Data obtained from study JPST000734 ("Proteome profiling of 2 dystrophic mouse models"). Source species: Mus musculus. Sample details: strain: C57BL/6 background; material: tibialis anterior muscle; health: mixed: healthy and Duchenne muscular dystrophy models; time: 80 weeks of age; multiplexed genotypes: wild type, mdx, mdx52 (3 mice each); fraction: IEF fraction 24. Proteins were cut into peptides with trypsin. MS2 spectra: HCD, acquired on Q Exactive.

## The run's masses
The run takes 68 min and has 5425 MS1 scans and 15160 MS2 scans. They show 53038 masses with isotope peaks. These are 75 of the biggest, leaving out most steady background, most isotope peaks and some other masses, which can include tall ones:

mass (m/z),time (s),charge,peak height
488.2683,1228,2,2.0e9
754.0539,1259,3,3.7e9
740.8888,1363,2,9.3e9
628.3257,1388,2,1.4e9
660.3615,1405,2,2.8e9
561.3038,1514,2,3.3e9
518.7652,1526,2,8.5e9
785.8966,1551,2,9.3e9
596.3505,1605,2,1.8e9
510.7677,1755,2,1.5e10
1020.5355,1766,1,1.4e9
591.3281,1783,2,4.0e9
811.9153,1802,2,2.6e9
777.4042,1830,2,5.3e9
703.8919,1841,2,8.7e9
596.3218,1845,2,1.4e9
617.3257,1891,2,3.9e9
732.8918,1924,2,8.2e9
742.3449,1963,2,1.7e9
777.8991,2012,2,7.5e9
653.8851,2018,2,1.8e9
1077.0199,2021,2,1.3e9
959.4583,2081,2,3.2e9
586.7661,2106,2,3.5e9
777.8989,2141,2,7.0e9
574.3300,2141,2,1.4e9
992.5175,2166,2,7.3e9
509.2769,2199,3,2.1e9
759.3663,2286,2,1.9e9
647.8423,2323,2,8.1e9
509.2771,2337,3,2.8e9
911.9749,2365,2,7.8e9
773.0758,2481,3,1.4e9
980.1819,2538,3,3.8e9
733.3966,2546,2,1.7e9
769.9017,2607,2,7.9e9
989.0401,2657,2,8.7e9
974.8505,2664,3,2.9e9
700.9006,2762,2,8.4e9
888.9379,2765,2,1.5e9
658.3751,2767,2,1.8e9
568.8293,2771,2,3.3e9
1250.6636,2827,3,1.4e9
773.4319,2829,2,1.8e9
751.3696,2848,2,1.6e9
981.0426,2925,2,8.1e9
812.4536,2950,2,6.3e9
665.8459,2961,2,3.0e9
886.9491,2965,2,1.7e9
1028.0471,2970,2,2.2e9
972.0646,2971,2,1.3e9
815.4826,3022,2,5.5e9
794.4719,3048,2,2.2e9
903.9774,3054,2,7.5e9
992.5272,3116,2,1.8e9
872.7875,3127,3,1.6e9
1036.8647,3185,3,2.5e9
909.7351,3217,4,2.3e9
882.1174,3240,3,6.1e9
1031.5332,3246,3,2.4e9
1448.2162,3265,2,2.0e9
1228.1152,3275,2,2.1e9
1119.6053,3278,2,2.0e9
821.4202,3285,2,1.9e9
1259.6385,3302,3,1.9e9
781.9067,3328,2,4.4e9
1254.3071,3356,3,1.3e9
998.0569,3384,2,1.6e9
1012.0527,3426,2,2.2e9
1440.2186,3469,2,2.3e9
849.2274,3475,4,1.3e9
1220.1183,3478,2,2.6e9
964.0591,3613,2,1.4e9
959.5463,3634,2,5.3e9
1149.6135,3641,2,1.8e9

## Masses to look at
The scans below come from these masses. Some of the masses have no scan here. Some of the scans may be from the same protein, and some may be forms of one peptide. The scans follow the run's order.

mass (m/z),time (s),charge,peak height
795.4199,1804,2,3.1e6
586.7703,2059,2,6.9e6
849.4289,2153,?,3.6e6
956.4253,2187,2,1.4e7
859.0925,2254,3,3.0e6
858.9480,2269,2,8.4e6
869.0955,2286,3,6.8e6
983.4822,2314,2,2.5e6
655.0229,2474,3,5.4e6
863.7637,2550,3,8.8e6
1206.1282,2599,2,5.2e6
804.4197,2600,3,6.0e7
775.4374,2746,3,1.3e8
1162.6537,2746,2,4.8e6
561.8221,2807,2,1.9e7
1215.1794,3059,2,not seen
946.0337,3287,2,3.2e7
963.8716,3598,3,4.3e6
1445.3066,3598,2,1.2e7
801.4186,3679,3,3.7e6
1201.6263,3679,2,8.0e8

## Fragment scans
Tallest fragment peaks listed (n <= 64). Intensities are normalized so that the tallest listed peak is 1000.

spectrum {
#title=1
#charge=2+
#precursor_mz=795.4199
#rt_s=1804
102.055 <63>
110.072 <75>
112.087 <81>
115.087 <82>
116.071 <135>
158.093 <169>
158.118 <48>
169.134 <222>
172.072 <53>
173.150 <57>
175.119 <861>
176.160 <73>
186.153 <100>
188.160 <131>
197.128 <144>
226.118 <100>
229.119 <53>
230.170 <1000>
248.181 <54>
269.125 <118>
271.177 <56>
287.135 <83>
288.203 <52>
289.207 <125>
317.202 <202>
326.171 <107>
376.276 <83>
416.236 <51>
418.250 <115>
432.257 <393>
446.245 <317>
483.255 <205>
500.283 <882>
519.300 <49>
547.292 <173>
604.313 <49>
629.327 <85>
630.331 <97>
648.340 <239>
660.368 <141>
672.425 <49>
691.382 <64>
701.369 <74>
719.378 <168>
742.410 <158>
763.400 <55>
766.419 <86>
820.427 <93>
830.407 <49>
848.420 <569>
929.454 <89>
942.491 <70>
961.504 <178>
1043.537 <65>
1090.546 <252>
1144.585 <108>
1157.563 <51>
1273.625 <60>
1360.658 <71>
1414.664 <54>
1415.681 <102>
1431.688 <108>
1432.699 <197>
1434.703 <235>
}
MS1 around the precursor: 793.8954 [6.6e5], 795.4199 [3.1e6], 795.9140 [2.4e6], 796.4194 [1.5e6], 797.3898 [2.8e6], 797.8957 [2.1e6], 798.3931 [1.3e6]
Fragment ions: 230.170 [whole tag]; 500.283 [y4]; 175.119 [y1]; 848.420 [b6]; 446.245 [b2]; 1090.546 [b8]; 648.340 [b4]; 169.134 [int(PV-CO)]; 483.255 [y4-NH3]; 317.202 [b1]; 961.504 [b7]; 547.292 [b3]; 158.093 [y1-NH3]; 719.378 [b5]; 742.410 [y6]; 197.128 [int(PV)]; 289.207 [a1]; 418.250 [a2]; 1144.585 [y10]; 326.171 [int(EPV)]; 630.331 [b4-H2O]; 820.427 [a6]; 629.327 [y5]; 287.135 [y2-NH3]; 112.087 [imm. R-NH3]; 701.369 [b5-H2O]; 942.491 [y8]; 1043.537 [y9]; 691.382 [a5]; 102.055 [imm. E]; 1273.625 [y11]; 229.119 [int(VE)]; 519.300 [a3]; 830.407 [b6-H2O]
Proposed peptide: [+229.1629]-SETTAEIEPVER (probable, 90%)

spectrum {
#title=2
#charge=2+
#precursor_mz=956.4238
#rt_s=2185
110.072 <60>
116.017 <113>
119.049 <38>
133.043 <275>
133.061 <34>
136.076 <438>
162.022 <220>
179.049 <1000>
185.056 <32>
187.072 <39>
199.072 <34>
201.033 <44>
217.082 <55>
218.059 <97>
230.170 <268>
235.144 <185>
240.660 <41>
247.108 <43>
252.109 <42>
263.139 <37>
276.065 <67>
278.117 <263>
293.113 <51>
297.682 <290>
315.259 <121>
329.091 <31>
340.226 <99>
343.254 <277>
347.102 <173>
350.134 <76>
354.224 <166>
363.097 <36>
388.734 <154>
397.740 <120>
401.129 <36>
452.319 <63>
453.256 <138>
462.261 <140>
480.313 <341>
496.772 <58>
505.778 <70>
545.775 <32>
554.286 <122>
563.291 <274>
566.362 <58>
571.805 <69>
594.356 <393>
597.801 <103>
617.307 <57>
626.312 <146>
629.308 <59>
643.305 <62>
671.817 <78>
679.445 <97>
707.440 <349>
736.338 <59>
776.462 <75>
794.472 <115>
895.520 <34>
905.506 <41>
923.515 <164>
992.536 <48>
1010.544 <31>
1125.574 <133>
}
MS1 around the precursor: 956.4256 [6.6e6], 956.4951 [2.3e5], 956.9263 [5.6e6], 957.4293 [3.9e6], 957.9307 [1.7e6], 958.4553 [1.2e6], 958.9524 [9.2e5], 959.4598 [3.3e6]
Fragment ions: 179.049 [y1]; 136.076 [imm. Y]; 594.356 [b3]; 707.440 [b4]; 480.313 [b2]; 343.254 [b1]; 133.043 [imm. C(cam)]; 563.291 [b8^2+]; 230.170 [whole tag]; 278.117 [y2]; 235.144 [int(YV-CO)]; 347.102 [int(C[+57.0215]GE)]; 923.515 [b6]; 1125.574 [b8]; 554.286 [b8-H2O^2+]; 315.259 [a1]; 794.472 [b5]; 679.445 [a4]; 218.059 [int(C[+57.0215]G)]; 671.817 [b10^2+]; 350.134 [int(GEY)]; 776.462 [b5-H2O]; 505.778 [b7^2+]; 276.065 [int(DC[+57.0215])]; 452.319 [a2]; 643.305 [b9^2+]; 110.072 [imm. H]; 736.338 [b11^2+]; 496.772 [b7-H2O^2+]; 566.362 [a3]; 217.082 [int(SE)]; 293.113 [int(EY)]; 992.536 [b7-H2O]; 252.109 [int(HN)]; 905.506 [b6-H2O]; 187.072 [int(GE)]; 263.139 [int(YV)]; 363.097 [int(SDC[+57.0215])]; 895.520 [a6]; 199.072 [int(SE-H2O)]; 329.091 [int(C[+57.0215]GE-H2O)]; 1010.544 [b7]
Proposed peptide: [+229.1629]-IHNLSESDC[+57.0215]GEYVC[+57.0215] (secure, 99%)

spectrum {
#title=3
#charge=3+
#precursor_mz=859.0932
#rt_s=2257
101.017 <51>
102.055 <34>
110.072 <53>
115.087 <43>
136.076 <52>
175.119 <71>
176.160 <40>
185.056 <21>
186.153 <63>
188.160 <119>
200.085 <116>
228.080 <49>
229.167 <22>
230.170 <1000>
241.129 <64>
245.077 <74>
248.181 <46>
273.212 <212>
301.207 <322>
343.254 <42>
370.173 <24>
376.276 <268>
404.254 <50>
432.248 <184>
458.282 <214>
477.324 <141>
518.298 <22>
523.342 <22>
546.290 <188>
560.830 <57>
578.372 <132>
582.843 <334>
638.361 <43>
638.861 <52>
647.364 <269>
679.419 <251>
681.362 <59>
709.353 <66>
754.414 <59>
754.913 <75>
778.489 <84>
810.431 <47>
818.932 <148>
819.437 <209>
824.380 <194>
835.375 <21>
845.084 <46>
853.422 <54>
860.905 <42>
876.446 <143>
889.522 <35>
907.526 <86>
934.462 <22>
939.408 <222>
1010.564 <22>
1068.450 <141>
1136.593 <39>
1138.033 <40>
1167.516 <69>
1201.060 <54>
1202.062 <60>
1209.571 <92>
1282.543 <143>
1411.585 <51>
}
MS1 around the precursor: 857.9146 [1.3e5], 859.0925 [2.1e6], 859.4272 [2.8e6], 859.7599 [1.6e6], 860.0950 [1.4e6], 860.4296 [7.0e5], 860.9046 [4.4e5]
Fragment ions: 230.170 [whole tag]; 582.843 [y8^2+]; 301.207 [b1]; 647.364 [y9^2+]; 376.276 [y1]; 679.419 [y4]; 939.408 [b6]; 273.212 [a1]; 819.437 [y12^2+ 13C]; 824.380 [b5]; 546.290 [b3]; 432.248 [b2]; 818.932 [y12^2+]; 876.446 [y13^2+]; 1282.543 [b9]; 1068.450 [b7]; 477.324 [y2]; 578.372 [y3]; 907.526 [y6]; 778.489 [y5]; 754.913 [y11^2+ 13C]; 245.077 [int(DE)]; 1167.516 [b8]; 709.353 [b4]; 681.362 [a4]; 754.414 [y11^2+]; 853.422 [precursor-NH3^3+]; 638.861 [y9-H2O^2+ 13C]; 136.076 [imm. Y]; 1411.585 [b10]; 404.254 [a2]; 638.361 [y9-H2O^2+]; 1138.033 [y17^2+]; 889.522 [y6-H2O]; 102.055 [imm. E]; 518.298 [a3]
Proposed peptide: [+229.1629]-AMNYDDEVDETREVTTTK[+229.1629] (secure, 99%)

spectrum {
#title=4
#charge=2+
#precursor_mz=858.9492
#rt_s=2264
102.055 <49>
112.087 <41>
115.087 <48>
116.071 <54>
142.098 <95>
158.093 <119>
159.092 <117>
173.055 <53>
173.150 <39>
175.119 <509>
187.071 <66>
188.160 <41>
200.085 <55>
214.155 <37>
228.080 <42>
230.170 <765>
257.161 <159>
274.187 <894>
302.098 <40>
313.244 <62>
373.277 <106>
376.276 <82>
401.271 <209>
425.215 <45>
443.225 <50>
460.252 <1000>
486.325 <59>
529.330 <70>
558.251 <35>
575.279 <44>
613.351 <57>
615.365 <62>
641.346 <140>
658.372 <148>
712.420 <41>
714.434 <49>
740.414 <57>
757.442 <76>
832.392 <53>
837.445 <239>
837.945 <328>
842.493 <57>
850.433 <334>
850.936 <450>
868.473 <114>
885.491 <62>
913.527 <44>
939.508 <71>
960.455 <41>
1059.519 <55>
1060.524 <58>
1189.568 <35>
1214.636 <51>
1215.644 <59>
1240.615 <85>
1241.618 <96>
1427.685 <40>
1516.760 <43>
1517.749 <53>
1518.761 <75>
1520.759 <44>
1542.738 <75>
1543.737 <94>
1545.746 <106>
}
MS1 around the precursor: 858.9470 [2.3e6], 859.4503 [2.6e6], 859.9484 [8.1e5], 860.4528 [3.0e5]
Fragment ions: none made
Proposed peptide: no reliable match

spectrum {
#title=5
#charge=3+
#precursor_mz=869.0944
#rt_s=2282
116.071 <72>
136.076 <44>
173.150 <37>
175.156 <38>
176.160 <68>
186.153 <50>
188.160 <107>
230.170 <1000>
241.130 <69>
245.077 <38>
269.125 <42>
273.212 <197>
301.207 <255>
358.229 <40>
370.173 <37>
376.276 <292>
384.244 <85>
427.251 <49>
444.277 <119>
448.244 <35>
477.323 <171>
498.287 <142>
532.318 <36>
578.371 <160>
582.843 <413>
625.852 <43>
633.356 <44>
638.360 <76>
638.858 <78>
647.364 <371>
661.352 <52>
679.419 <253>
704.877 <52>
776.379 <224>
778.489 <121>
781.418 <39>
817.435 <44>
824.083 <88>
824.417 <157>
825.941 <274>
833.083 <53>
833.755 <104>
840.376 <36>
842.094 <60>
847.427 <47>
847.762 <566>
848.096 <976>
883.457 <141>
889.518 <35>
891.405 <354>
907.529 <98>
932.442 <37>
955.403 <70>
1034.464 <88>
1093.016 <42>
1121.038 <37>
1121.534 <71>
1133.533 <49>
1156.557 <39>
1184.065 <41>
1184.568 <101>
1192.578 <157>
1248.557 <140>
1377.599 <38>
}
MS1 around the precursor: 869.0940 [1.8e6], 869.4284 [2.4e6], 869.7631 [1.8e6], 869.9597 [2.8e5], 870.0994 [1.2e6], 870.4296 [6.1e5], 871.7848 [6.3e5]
Relative to scan 3, this peptide measures about 30.00 Da heavier. Shared peaks include scan 3's y1, y2, y3, y4, y5, y6, y8^2+ and y9^2+.
Fragment ions: 230.170 [whole tag]; 848.096 [precursor-CH4SO^3+ 13C]; 847.762 [precursor-CH4SO^3+]; 582.843 [y8^2+]; 647.364 [y9^2+]; 891.405 [b6-CH4SO]; 376.276 [y1]; 825.941 [y12^2+]; 301.207 [b1]; 679.419 [y4]; 776.379 [b5-CH4SO]; 273.212 [a1]; 477.323 [y2]; 578.371 [y3]; 498.287 [b3-CH4SO]; 883.457 [y13^2+]; 1248.557 [b9-CH4SO]; 778.489 [y5]; 907.529 [y6]; 1034.464 [b7-CH4SO]; 384.244 [b2-CH4SO]; 638.858 [y9-H2O^2+ 13C]; 638.360 [y9-H2O^2+]; 955.403 [b6]; 661.352 [b4-CH4SO]; 704.877 [y10^2+]; 1133.533 [b8-CH4SO]; 136.076 [imm. Y]; 817.435 [y12-NH3^2+]; 1377.599 [b10-CH4SO]; 840.376 [b5]; 532.318 [y7^2+]; 448.244 [b2]; 889.518 [y6-H2O]
Proposed peptide: [+229.1629]-AM[+15.9949]NYDDE[+14.0157]VDETREVTTTK[+229.1629] (probable, 85%)

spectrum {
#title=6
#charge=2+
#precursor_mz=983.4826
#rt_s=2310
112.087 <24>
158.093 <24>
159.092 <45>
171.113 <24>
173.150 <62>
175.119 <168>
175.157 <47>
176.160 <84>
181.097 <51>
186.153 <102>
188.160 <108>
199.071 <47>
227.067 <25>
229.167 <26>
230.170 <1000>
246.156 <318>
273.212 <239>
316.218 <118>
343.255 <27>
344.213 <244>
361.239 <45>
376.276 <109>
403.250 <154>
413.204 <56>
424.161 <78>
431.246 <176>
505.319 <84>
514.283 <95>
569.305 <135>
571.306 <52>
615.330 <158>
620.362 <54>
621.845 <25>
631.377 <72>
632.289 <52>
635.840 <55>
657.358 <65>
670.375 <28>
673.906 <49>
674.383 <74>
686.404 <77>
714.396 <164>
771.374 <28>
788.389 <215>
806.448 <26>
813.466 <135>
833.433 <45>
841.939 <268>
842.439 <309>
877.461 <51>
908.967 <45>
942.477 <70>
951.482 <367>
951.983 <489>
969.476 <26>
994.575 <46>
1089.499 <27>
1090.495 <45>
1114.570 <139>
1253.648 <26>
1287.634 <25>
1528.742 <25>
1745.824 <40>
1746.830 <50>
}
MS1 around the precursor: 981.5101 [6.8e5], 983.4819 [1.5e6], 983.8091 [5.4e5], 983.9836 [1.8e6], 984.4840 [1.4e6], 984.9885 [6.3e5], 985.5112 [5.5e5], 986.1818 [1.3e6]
Fragment ions: 230.170 [whole tag]; 951.983 [precursor-CH4SO^2+ 13C]; 951.482 [precursor-CH4SO^2+]; 344.213 [b1]; 788.389 [y8]; 431.246 [b2]; 714.396 [b5-CH4SO]; 615.330 [b4-CH4SO]; 403.250 [a2]; 1114.570 [b8-CH4SO]; 813.466 [b6-CH4SO]; 316.218 [a1]; 514.283 [b3-CH4SO]; 632.289 [y7]; 877.461 [b6]; 159.092 [imm. W]; 1089.499 [y10]; 1287.634 [y12]; 112.087 [imm. R-NH3]
Proposed peptide: [+229.1629]-NSM[+15.9949]TVVWDRPTVDGGS (favoured, 65%)

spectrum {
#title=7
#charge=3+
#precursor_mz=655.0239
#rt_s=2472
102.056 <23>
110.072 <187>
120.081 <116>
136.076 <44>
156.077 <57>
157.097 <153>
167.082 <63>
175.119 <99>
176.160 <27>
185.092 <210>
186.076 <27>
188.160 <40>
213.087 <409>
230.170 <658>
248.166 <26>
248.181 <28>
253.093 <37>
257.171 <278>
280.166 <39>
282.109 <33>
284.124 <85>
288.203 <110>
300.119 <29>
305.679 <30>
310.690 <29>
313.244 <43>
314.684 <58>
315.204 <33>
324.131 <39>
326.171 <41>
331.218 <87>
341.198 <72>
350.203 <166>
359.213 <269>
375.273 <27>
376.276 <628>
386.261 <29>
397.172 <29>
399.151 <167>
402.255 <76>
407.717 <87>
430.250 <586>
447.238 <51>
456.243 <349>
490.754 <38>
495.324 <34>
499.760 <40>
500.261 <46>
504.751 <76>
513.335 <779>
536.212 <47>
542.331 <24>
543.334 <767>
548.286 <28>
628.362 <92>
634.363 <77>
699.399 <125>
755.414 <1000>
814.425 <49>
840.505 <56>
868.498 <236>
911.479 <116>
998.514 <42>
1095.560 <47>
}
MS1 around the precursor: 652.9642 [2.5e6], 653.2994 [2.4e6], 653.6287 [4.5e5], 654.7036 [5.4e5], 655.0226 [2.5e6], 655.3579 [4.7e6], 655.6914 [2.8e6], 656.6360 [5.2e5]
Fragment ions: 755.414 [b5]; 513.335 [y2]; 543.334 [b3]; 230.170 [whole tag]; 376.276 [y1]; 430.250 [b2]; 213.087 [int(PD)]; 456.243 [y6^2+]; 257.171 [y2^2+]; 359.213 [b1]; 868.498 [b6]; 185.092 [int(PS)]; 110.072 [imm. H]; 399.151 [int(PDAD)]; 350.203 [y4^2+]; 157.097 [int(PS-CO)]; 699.399 [y4]; 911.479 [y6]; 628.362 [y3]; 407.717 [y5^2+]; 331.218 [a1]; 284.124 [int(PDA)]; 402.255 [a2]; 341.198 [y4-H2O^2+]; 167.082 [int(PS-H2O)]; 314.684 [y3^2+]; 840.505 [a6]; 447.238 [y6-H2O^2+]; 814.425 [y5]; 536.212 [int(PDADH)]; 1095.560 [y8]; 500.261 [y7^2+ 13C]; 998.514 [y7]; 326.171 [int(LPD)]; 499.760 [y7^2+]; 324.131 [int(ADH)]; 490.754 [y7-H2O^2+]; 253.093 [int(DH)]; 495.324 [y2-H2O]; 282.109 [int(SPD-H2O)]; 305.679 [y3-H2O^2+]; 300.119 [int(SPD)]; 397.172 [int(PSPD)]; 548.286 [y8^2+]; 102.056 [imm. E]
Proposed peptide: [+229.1629]-EALPDLPSPDADHK[+229.1629] (secure, 99%)

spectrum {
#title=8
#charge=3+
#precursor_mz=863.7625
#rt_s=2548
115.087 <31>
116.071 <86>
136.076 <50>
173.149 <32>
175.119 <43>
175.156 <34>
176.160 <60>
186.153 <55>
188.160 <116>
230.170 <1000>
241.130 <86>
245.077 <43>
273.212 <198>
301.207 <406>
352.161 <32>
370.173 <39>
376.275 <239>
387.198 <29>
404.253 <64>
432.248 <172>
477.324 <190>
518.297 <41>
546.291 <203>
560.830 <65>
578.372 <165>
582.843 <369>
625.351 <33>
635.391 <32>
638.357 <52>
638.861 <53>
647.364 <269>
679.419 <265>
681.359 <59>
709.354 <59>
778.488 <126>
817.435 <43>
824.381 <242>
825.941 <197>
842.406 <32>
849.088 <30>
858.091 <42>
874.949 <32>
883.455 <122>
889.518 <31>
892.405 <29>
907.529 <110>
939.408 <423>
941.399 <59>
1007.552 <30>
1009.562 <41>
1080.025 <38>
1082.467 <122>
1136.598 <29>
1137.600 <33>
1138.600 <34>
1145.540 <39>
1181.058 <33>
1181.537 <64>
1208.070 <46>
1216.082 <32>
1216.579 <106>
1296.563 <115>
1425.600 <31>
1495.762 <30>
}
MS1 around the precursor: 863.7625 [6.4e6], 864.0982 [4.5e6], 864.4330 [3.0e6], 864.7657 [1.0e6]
Relative to scan 3, the neutral mass is about 14.01 Da heavier. Shared peaks include that scan's y1, y2, y3, y4, y5, y6, y8^2+ and y9^2+. Shifted by that mass, divided by the ion's charge: that scan's b7 to 1082.467, b8 to 1181.537, b9 to 1296.563, b10 to 1425.600, y12^2+ to 825.941.
Fragment ions: 230.170 [whole tag]; 939.408 [b6]; 301.207 [b1]; 582.843 [y8^2+]; 647.364 [y9^2+]; 679.419 [y4]; 824.381 [b5]; 376.275 [y1]; 546.291 [b3]; 273.212 [a1]; 825.941 [y12^2+]; 477.324 [y2]; 432.248 [b2]; 578.372 [y3]; 778.488 [y5]; 883.455 [y13^2+]; 1082.467 [b7]; 1296.563 [b9]; 907.529 [y6]; 1181.537 [b8]; 404.253 [a2]; 709.354 [b4]; 681.359 [a4]; 638.861 [y9-H2O^2+ 13C]; 638.357 [y9-H2O^2+]; 136.076 [imm. Y]; 245.077 [int(DE)]; 817.435 [y12-NH3^2+]; 858.091 [precursor-NH3^3+]; 518.297 [a3]; 874.949 [y13-NH3^2+]; 889.518 [y6-H2O]; 1425.600 [b10]; 387.198 [int(ETR)]
Proposed peptide: [+229.1629]-AMNYDDE[+14.0157]VDETREVTTTK[+229.1629] (probable, 90%)

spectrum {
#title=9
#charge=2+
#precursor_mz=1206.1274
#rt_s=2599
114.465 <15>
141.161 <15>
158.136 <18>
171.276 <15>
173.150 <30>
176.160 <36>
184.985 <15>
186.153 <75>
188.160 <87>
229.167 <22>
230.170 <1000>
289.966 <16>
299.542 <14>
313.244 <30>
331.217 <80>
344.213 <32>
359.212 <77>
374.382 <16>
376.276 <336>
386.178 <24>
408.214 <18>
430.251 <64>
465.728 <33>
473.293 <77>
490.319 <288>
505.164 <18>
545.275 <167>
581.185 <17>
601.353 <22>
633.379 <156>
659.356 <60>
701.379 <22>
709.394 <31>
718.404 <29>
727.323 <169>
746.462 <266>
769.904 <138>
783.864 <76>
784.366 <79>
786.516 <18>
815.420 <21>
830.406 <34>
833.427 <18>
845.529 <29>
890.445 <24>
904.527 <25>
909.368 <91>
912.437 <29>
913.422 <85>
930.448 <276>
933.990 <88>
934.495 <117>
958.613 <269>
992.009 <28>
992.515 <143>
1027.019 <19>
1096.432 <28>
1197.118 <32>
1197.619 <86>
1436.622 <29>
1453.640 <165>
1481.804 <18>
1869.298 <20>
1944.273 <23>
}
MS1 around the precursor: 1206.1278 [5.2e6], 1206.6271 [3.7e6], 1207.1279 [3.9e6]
Fragment ions: 230.170 [whole tag]; 376.276 [y1]; 490.319 [y2]; 930.448 [b6]; 958.613 [y6]; 746.462 [y4]; 727.323 [b11^2+]; 545.275 [b3]; 1453.640 [b11]; 633.379 [y3]; 934.495 [y14^2+ 13C]; 933.990 [y14^2+]; 1197.619 [precursor-NH3^2+]; 913.422 [b6-NH3]; 331.217 [a1]; 784.366 [b12^2+ 13C]; 359.212 [b1]; 473.293 [y2-NH3]; 783.864 [b12^2+]; 430.251 [b2]; 1197.118 [precursor-H2O^2+]; 912.437 [b6-H2O]; 1436.622 [b11-NH3]; 845.529 [y5]; 386.178 [int(DRN)]; 701.379 [b4]; 815.420 [b5]; 1027.019 [y16^2+]; 1481.804 [y11]
Proposed peptide: [+229.1629]-EADRNDSGTYDLVLE[+14.0157]NK[+229.1629] (probable, 90%)

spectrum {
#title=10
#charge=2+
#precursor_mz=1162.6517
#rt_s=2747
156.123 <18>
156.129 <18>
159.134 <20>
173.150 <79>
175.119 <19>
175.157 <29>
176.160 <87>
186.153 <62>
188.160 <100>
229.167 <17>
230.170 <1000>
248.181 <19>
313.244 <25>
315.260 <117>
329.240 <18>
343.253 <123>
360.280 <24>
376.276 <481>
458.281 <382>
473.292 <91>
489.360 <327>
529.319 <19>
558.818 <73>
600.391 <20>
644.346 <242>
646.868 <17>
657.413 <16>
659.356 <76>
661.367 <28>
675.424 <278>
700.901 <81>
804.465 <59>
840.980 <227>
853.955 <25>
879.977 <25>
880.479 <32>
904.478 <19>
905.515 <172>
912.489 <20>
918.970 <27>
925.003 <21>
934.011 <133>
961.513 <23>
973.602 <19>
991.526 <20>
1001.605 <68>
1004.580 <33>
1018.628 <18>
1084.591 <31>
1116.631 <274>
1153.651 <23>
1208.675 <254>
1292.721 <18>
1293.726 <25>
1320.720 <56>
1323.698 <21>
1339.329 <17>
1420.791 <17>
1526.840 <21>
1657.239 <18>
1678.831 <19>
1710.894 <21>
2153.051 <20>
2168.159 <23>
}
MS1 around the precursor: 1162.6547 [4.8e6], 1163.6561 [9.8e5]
Fragment ions: 230.170 [whole tag]; 376.276 [y1]; 458.281 [b2]; 489.360 [y2]; 675.424 [y4]; 1116.631 [b6]; 1208.675 [y9]; 644.346 [b4]; 840.980 [y11^2+]; 905.515 [y6]; 934.011 [y13^2+]; 343.253 [b1]; 315.260 [a1]; 473.292 [int(DK[+229.1629])]; 659.356 [int(DADK[+229.1629])]; 1001.605 [b5]; 804.465 [y5]; 1320.720 [b8]; 1004.580 [y7]; 853.955 [b12^2+]; 1293.726 [a8 13C]; 1153.651 [precursor-H2O^2+]; 1323.698 [y10]; 925.003 [y13-H2O^2+]; 991.526 [y14^2+]; 600.391 [y3-H2O]; 529.319 [b3]; 1292.721 [a8]; 657.413 [y4-H2O]
Proposed peptide: [+229.1629]-IDADK[+229.1629]DGFVTEGELK[+229.1629] (secure, 99%)

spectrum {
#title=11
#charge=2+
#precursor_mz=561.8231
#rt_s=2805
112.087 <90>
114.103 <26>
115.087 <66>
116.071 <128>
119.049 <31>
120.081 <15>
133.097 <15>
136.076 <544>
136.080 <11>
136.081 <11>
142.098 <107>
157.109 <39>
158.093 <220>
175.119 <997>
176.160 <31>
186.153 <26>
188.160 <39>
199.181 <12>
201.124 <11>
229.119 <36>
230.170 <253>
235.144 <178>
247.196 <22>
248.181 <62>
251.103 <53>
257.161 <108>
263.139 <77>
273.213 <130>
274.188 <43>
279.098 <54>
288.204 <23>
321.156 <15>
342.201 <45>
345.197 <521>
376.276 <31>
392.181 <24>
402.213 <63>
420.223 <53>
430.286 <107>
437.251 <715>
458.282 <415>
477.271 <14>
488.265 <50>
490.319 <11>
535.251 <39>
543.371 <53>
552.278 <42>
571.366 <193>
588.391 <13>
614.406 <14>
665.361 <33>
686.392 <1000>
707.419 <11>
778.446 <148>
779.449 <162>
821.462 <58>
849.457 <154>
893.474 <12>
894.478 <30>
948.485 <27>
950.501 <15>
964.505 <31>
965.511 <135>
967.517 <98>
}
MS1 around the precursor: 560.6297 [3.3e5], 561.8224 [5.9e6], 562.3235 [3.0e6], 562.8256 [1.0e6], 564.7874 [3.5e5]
Fragment ions: 686.392 [b4]; 175.119 [y1]; 437.251 [y3]; 136.076 [imm. Y]; 345.197 [b1]; 458.282 [b2]; 230.170 [whole tag]; 158.093 [y1-NH3]; 571.366 [b3]; 235.144 [int(YV-CO)]; 849.457 [b5]; 778.446 [y6]; 257.161 [y2-NH3]; 430.286 [a2]; 112.087 [imm. R-NH3]; 263.139 [int(YV)]; 821.462 [a5]; 279.098 [int(DY)]; 543.371 [a3]; 251.103 [int(DY-CO)]; 420.223 [y3-NH3]; 342.201 [int(LID)]; 274.188 [y2]; 552.278 [y4]; 535.251 [y4-NH3]; 157.109 [y1-H2O]; 229.119 [int(ID)]; 665.361 [y5]; 392.181 [int(IDY)]; 201.124 [int(ID-CO)]
Proposed peptide: [+229.1629]-DLIDYVR (secure, 99%)

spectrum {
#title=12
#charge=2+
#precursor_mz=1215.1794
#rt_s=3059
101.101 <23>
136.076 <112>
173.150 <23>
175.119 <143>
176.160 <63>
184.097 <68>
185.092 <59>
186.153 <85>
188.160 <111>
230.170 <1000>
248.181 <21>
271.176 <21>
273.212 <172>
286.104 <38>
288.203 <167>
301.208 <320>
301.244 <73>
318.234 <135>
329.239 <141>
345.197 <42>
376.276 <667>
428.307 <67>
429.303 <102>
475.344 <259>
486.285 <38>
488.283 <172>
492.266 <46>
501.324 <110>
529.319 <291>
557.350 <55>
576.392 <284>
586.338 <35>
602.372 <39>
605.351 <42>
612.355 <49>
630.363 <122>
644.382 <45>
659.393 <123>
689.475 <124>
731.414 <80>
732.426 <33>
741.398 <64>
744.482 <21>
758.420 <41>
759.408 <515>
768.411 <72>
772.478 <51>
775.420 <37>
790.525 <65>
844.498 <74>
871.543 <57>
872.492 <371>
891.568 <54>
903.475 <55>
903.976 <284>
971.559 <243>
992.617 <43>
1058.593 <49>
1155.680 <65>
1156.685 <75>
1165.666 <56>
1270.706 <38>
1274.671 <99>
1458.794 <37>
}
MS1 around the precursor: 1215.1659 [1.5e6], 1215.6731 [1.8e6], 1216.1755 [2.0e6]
Fragment ions: 230.170 [whole tag]; 376.276 [y1]; 759.408 [b4]; 872.492 [b5]; 301.208 [b1]; 529.319 [b2]; 576.392 [y3]; 475.344 [y2]; 971.559 [b6]; 273.212 [a1]; 689.475 [y4]; 630.363 [b3]; 136.076 [imm. Y]; 501.324 [a2]; 1274.671 [b9]; 731.414 [a4]; 1156.685 [y8 13C]; 844.498 [a5]; 790.525 [y5]; 1155.680 [y8]; 741.398 [b4-H2O]; 891.568 [y6]; 612.355 [b3-H2O]; 1058.593 [b7]; 992.617 [y7]; 602.372 [a3]; 1270.706 [y9]; 1458.794 [y11]
Proposed peptide: [+229.1629]-AK[+100.0160]TEIVSTDYTTTLTVK[+229.1629] (probable, 90%)

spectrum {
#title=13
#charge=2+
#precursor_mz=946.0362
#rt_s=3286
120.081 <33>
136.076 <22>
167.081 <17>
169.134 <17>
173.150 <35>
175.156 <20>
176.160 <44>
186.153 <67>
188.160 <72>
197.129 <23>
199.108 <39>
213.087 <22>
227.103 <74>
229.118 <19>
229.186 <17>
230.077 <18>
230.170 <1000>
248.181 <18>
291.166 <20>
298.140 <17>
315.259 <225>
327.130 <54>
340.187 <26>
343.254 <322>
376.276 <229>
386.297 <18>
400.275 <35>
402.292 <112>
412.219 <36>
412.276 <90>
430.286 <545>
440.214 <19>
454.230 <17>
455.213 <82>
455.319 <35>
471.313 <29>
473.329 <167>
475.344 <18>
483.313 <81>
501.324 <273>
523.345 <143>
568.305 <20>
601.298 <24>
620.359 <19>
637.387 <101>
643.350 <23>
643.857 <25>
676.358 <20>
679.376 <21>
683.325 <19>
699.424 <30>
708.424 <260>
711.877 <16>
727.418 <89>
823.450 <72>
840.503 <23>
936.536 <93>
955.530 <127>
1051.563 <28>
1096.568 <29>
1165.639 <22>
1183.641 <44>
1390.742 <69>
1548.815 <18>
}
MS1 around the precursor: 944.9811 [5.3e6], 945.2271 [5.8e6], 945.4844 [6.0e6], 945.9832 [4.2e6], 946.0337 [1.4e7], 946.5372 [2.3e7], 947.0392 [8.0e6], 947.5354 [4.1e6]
Fragment ions: 230.170 [whole tag]; 430.286 [b2]; 343.254 [b1]; 501.324 [b3]; 708.424 [y4]; 376.276 [y1]; 315.259 [a1]; 473.329 [a3]; 523.345 [y2]; 955.530 [b7]; 402.292 [a2]; 637.387 [y3]; 936.536 [y6]; 412.276 [b2-H2O]; 727.418 [b5]; 455.213 [int(PELD)]; 483.313 [b3-H2O]; 227.103 [int(PE)]; 823.450 [y5]; 1390.742 [y10]; 1183.641 [b9]; 199.108 [int(PE-CO)]; 120.081 [imm. F]; 699.424 [a5]; 1051.563 [y7]; 340.187 [int(PEL)]; 840.503 [b6]; 1165.639 [b9-H2O]; 683.325 [int(PELDID)]; 620.359 [y3-NH3]; 229.118 [int(LD)]; 1548.815 [y12]; 298.140 [int(APE)]
Proposed peptide: [+229.1629]-LSAPELDIDANFK[+229.1629] (secure, 99%)

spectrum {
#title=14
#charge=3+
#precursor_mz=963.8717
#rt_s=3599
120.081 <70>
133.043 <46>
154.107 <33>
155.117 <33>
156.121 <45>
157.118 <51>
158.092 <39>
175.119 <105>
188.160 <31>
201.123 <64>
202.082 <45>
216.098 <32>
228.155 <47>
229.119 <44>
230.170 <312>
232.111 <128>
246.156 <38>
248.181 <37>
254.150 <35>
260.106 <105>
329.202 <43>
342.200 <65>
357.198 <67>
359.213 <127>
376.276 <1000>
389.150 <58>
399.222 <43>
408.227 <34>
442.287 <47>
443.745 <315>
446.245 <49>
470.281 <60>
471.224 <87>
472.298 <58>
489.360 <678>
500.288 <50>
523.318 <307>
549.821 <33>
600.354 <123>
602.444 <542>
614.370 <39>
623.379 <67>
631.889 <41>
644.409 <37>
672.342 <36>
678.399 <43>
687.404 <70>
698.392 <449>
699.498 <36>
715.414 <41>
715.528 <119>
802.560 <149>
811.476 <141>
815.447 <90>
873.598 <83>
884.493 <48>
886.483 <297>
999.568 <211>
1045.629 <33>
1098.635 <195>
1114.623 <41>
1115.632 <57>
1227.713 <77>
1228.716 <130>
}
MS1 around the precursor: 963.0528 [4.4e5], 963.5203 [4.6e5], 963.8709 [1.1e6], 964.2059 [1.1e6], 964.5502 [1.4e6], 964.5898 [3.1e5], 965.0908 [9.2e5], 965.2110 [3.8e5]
Fragment ions: 376.276 [y1]; 489.360 [y2]; 602.444 [y3]; 230.170 [whole tag]; 886.483 [b6]; 999.568 [b7]; 1098.635 [b8]; 802.560 [y5]; 232.111 [int(VC[+57.0215]-CO)]; 359.213 [b1]; 600.354 [b3]; 715.528 [y4]; 260.106 [int(VC[+57.0215])]; 815.447 [b5]; 873.598 [y6]; 201.123 [int(SI)]; 472.298 [b2]; 389.150 [int(C[+57.0215]VE)]; 133.043 [imm. C(cam)]; 202.082 [int(NS)]; 229.119 [int(VE)]; 216.098 [int(TN)]
Proposed peptide: [+229.1629]-ELQTNALVC[+57.0215]VENSTDLASILIK[+229.1629] (secure, 99%)

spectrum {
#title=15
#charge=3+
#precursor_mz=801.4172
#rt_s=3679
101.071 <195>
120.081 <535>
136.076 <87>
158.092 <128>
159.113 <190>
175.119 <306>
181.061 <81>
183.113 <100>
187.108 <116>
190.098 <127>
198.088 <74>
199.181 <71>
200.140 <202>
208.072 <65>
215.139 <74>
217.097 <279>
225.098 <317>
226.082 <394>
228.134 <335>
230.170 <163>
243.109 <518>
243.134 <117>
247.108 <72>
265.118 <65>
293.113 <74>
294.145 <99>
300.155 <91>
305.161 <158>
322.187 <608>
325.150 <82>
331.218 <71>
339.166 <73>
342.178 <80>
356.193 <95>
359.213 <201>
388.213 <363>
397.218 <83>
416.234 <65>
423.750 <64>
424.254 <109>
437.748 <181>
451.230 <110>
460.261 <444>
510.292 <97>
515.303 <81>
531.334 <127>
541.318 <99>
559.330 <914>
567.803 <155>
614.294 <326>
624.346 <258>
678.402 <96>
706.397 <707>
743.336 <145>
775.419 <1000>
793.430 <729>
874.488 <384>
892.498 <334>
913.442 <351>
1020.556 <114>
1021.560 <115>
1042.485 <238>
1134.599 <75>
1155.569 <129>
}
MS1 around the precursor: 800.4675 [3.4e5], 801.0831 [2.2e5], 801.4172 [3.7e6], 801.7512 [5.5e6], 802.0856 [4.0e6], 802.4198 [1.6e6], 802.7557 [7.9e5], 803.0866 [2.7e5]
Fragment ions: 775.419 [b5-H2O]; 559.330 [b3]; 793.430 [b5]; 706.397 [b4]; 322.187 [y2]; 120.081 [imm. F]; 243.109 [int(QN)]; 460.261 [b2]; 874.488 [b6-H2O]; 913.442 [y7]; 228.134 [int(VQ)]; 892.498 [b6]; 614.294 [y4]; 175.119 [y1]; 1042.485 [y8]; 200.140 [int(VQ-CO)]; 359.213 [b1]; 101.071 [imm. Q]; 159.113 [int(SV-CO)]; 230.170 [whole tag]; 305.161 [y2-NH3]; 743.336 [y5]; 1155.569 [y9]; 158.092 [y1-NH3]; 531.334 [a3]; 243.134 [int(IE)]; 187.108 [int(SV)]; 1021.560 [b7 13C]; 1020.556 [b7]; 451.230 [y3]; 541.318 [b3-H2O]; 678.402 [a4]; 356.193 [int(QNL)]; 300.155 [int(IEG)]; 136.076 [imm. Y]; 342.178 [int(VQN)]; 1134.599 [b8]; 293.113 [int(EY)]; 215.139 [int(IE-CO)]; 331.218 [a1]; 265.118 [int(EY-CO)]
Proposed peptide: [+229.1629]-ETVFSVQNLIEGLEYEFR (secure, 99%)

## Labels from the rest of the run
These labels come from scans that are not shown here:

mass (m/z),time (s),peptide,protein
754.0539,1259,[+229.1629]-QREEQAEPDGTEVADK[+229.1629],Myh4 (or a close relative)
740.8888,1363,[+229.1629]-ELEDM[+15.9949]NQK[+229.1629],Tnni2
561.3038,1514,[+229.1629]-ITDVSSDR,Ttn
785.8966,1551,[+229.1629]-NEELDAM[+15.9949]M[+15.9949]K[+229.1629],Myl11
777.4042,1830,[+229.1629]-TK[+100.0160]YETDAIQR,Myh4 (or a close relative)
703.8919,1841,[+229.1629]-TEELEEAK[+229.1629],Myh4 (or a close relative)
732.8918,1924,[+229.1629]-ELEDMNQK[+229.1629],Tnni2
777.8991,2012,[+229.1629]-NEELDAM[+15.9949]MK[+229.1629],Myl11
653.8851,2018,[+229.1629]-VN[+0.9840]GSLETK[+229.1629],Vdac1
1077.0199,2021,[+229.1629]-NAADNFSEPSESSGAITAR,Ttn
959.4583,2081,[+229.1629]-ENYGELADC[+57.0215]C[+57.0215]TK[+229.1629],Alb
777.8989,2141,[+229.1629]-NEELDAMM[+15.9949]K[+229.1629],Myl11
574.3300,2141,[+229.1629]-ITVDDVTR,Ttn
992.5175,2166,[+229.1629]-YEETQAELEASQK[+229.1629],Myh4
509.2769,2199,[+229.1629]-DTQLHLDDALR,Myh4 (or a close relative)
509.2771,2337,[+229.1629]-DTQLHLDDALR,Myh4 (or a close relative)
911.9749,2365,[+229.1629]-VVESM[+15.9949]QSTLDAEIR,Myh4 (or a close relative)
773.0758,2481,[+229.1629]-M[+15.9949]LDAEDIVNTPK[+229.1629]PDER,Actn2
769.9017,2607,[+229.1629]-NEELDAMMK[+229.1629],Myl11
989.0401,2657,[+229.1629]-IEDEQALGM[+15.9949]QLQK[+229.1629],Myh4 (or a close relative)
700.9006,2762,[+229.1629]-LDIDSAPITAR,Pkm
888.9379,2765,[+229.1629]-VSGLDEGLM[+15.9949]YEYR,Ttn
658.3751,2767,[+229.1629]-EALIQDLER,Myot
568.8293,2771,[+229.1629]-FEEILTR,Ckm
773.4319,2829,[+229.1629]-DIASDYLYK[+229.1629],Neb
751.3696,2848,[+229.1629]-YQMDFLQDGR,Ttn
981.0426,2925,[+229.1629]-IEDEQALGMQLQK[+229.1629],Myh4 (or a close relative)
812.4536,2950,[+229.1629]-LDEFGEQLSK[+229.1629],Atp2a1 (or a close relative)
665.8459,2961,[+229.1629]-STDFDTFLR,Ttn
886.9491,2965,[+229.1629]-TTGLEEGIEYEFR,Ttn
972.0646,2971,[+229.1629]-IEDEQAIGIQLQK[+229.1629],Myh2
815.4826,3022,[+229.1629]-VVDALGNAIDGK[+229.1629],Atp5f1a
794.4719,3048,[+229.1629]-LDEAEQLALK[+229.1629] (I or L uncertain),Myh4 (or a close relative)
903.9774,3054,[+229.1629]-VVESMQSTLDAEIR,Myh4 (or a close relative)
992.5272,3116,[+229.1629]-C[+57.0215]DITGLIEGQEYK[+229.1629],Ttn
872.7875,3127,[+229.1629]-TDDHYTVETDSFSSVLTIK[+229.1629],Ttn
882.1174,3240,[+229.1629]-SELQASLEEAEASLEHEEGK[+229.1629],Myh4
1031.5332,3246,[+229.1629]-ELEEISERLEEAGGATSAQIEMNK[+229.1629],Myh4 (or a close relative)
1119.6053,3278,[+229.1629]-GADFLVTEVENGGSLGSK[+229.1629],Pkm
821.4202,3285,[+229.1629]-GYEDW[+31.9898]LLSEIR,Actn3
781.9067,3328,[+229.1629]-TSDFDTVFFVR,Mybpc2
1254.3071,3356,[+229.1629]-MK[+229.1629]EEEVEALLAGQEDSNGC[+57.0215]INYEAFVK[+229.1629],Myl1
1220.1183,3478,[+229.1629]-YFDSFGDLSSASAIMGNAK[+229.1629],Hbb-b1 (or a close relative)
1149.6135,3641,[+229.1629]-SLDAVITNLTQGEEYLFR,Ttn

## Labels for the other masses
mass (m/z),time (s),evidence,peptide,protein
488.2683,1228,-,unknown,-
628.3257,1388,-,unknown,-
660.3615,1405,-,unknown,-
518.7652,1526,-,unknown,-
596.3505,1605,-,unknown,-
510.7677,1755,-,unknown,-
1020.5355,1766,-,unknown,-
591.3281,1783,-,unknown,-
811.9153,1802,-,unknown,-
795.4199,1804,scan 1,[+229.1629]-SETTAEIEPVER,Ttn
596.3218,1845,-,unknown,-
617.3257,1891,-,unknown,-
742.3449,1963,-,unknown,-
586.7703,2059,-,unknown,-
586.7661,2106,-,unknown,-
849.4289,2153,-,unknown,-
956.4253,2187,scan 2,[+229.1629]-IHNLSESDC[+57.0215]GEYVC[+57.0215],Ttn
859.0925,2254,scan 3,[+229.1629]-AMNYDDEVDETREVTTTK[+229.1629],Ttn
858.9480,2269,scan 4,unknown,-
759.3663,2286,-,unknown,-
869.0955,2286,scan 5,[+229.1629]-AM[+15.9949]NYDDE[+14.0157]VDETREVTTTK[+229.1629],Ttn
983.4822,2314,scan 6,[+229.1629]-NSM[+15.9949]TVVWDRPTVDGGS (uncertain),"Ttn, if the peptide is right"
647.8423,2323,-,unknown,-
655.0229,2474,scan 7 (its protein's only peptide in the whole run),[+229.1629]-EALPDLPSPDADHK[+229.1629],Zw10 (rests on one peptide)
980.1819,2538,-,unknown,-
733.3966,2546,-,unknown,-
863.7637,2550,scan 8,[+229.1629]-AMNYDDE[+14.0157]VDETREVTTTK[+229.1629],Ttn
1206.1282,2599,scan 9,[+229.1629]-EADRNDSGTYDLVLE[+14.0157]NK[+229.1629],Ttn
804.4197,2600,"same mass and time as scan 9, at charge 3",[+229.1629]-EADRNDSGTYDLVLE[+14.0157]NK[+229.1629],Ttn
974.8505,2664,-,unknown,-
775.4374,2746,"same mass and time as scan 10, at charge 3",[+229.1629]-IDADK[+229.1629]DGFVTEGELK[+229.1629],Calu
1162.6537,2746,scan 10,[+229.1629]-IDADK[+229.1629]DGFVTEGELK[+229.1629],Calu
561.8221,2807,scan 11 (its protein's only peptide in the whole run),[+229.1629]-DLIDYVR,Nop16 (rests on one peptide)
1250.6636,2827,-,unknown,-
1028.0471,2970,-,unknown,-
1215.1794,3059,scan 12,[+229.1629]-AK[+100.0160]TEIVSTDYTTTLTVK[+229.1629],Ttn
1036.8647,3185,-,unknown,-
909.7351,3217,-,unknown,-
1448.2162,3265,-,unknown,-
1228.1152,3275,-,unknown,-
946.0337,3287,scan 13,[+229.1629]-LSAPELDIDANFK[+229.1629],Ttn
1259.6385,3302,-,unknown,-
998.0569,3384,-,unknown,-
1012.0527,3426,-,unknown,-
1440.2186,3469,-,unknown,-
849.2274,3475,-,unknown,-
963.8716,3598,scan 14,[+229.1629]-ELQTNALVC[+57.0215]VENSTDLASILIK[+229.1629],Ttn
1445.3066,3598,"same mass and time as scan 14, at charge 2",[+229.1629]-ELQTNALVC[+57.0215]VENSTDLASILIK[+229.1629],Ttn
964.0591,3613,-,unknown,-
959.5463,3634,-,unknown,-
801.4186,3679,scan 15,[+229.1629]-ETVFSVQNLIEGLEYEFR,Ttn
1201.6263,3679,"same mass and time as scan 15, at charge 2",[+229.1629]-ETVFSVQNLIEGLEYEFR,Ttn

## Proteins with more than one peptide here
- Scans 1, 2, 3, 5, 8, 9, 12, 13, 14 and 15: 8 peptides of Titin (Ttn, A2ASS6). These scans cover residues 27623-27639, 28701-28722, 30141-30153, 31218-31229, 31985-32001, 32670-32687, 33010-33027 and 34567-34580 of its 35213 residues. Scan 6 may belong here too.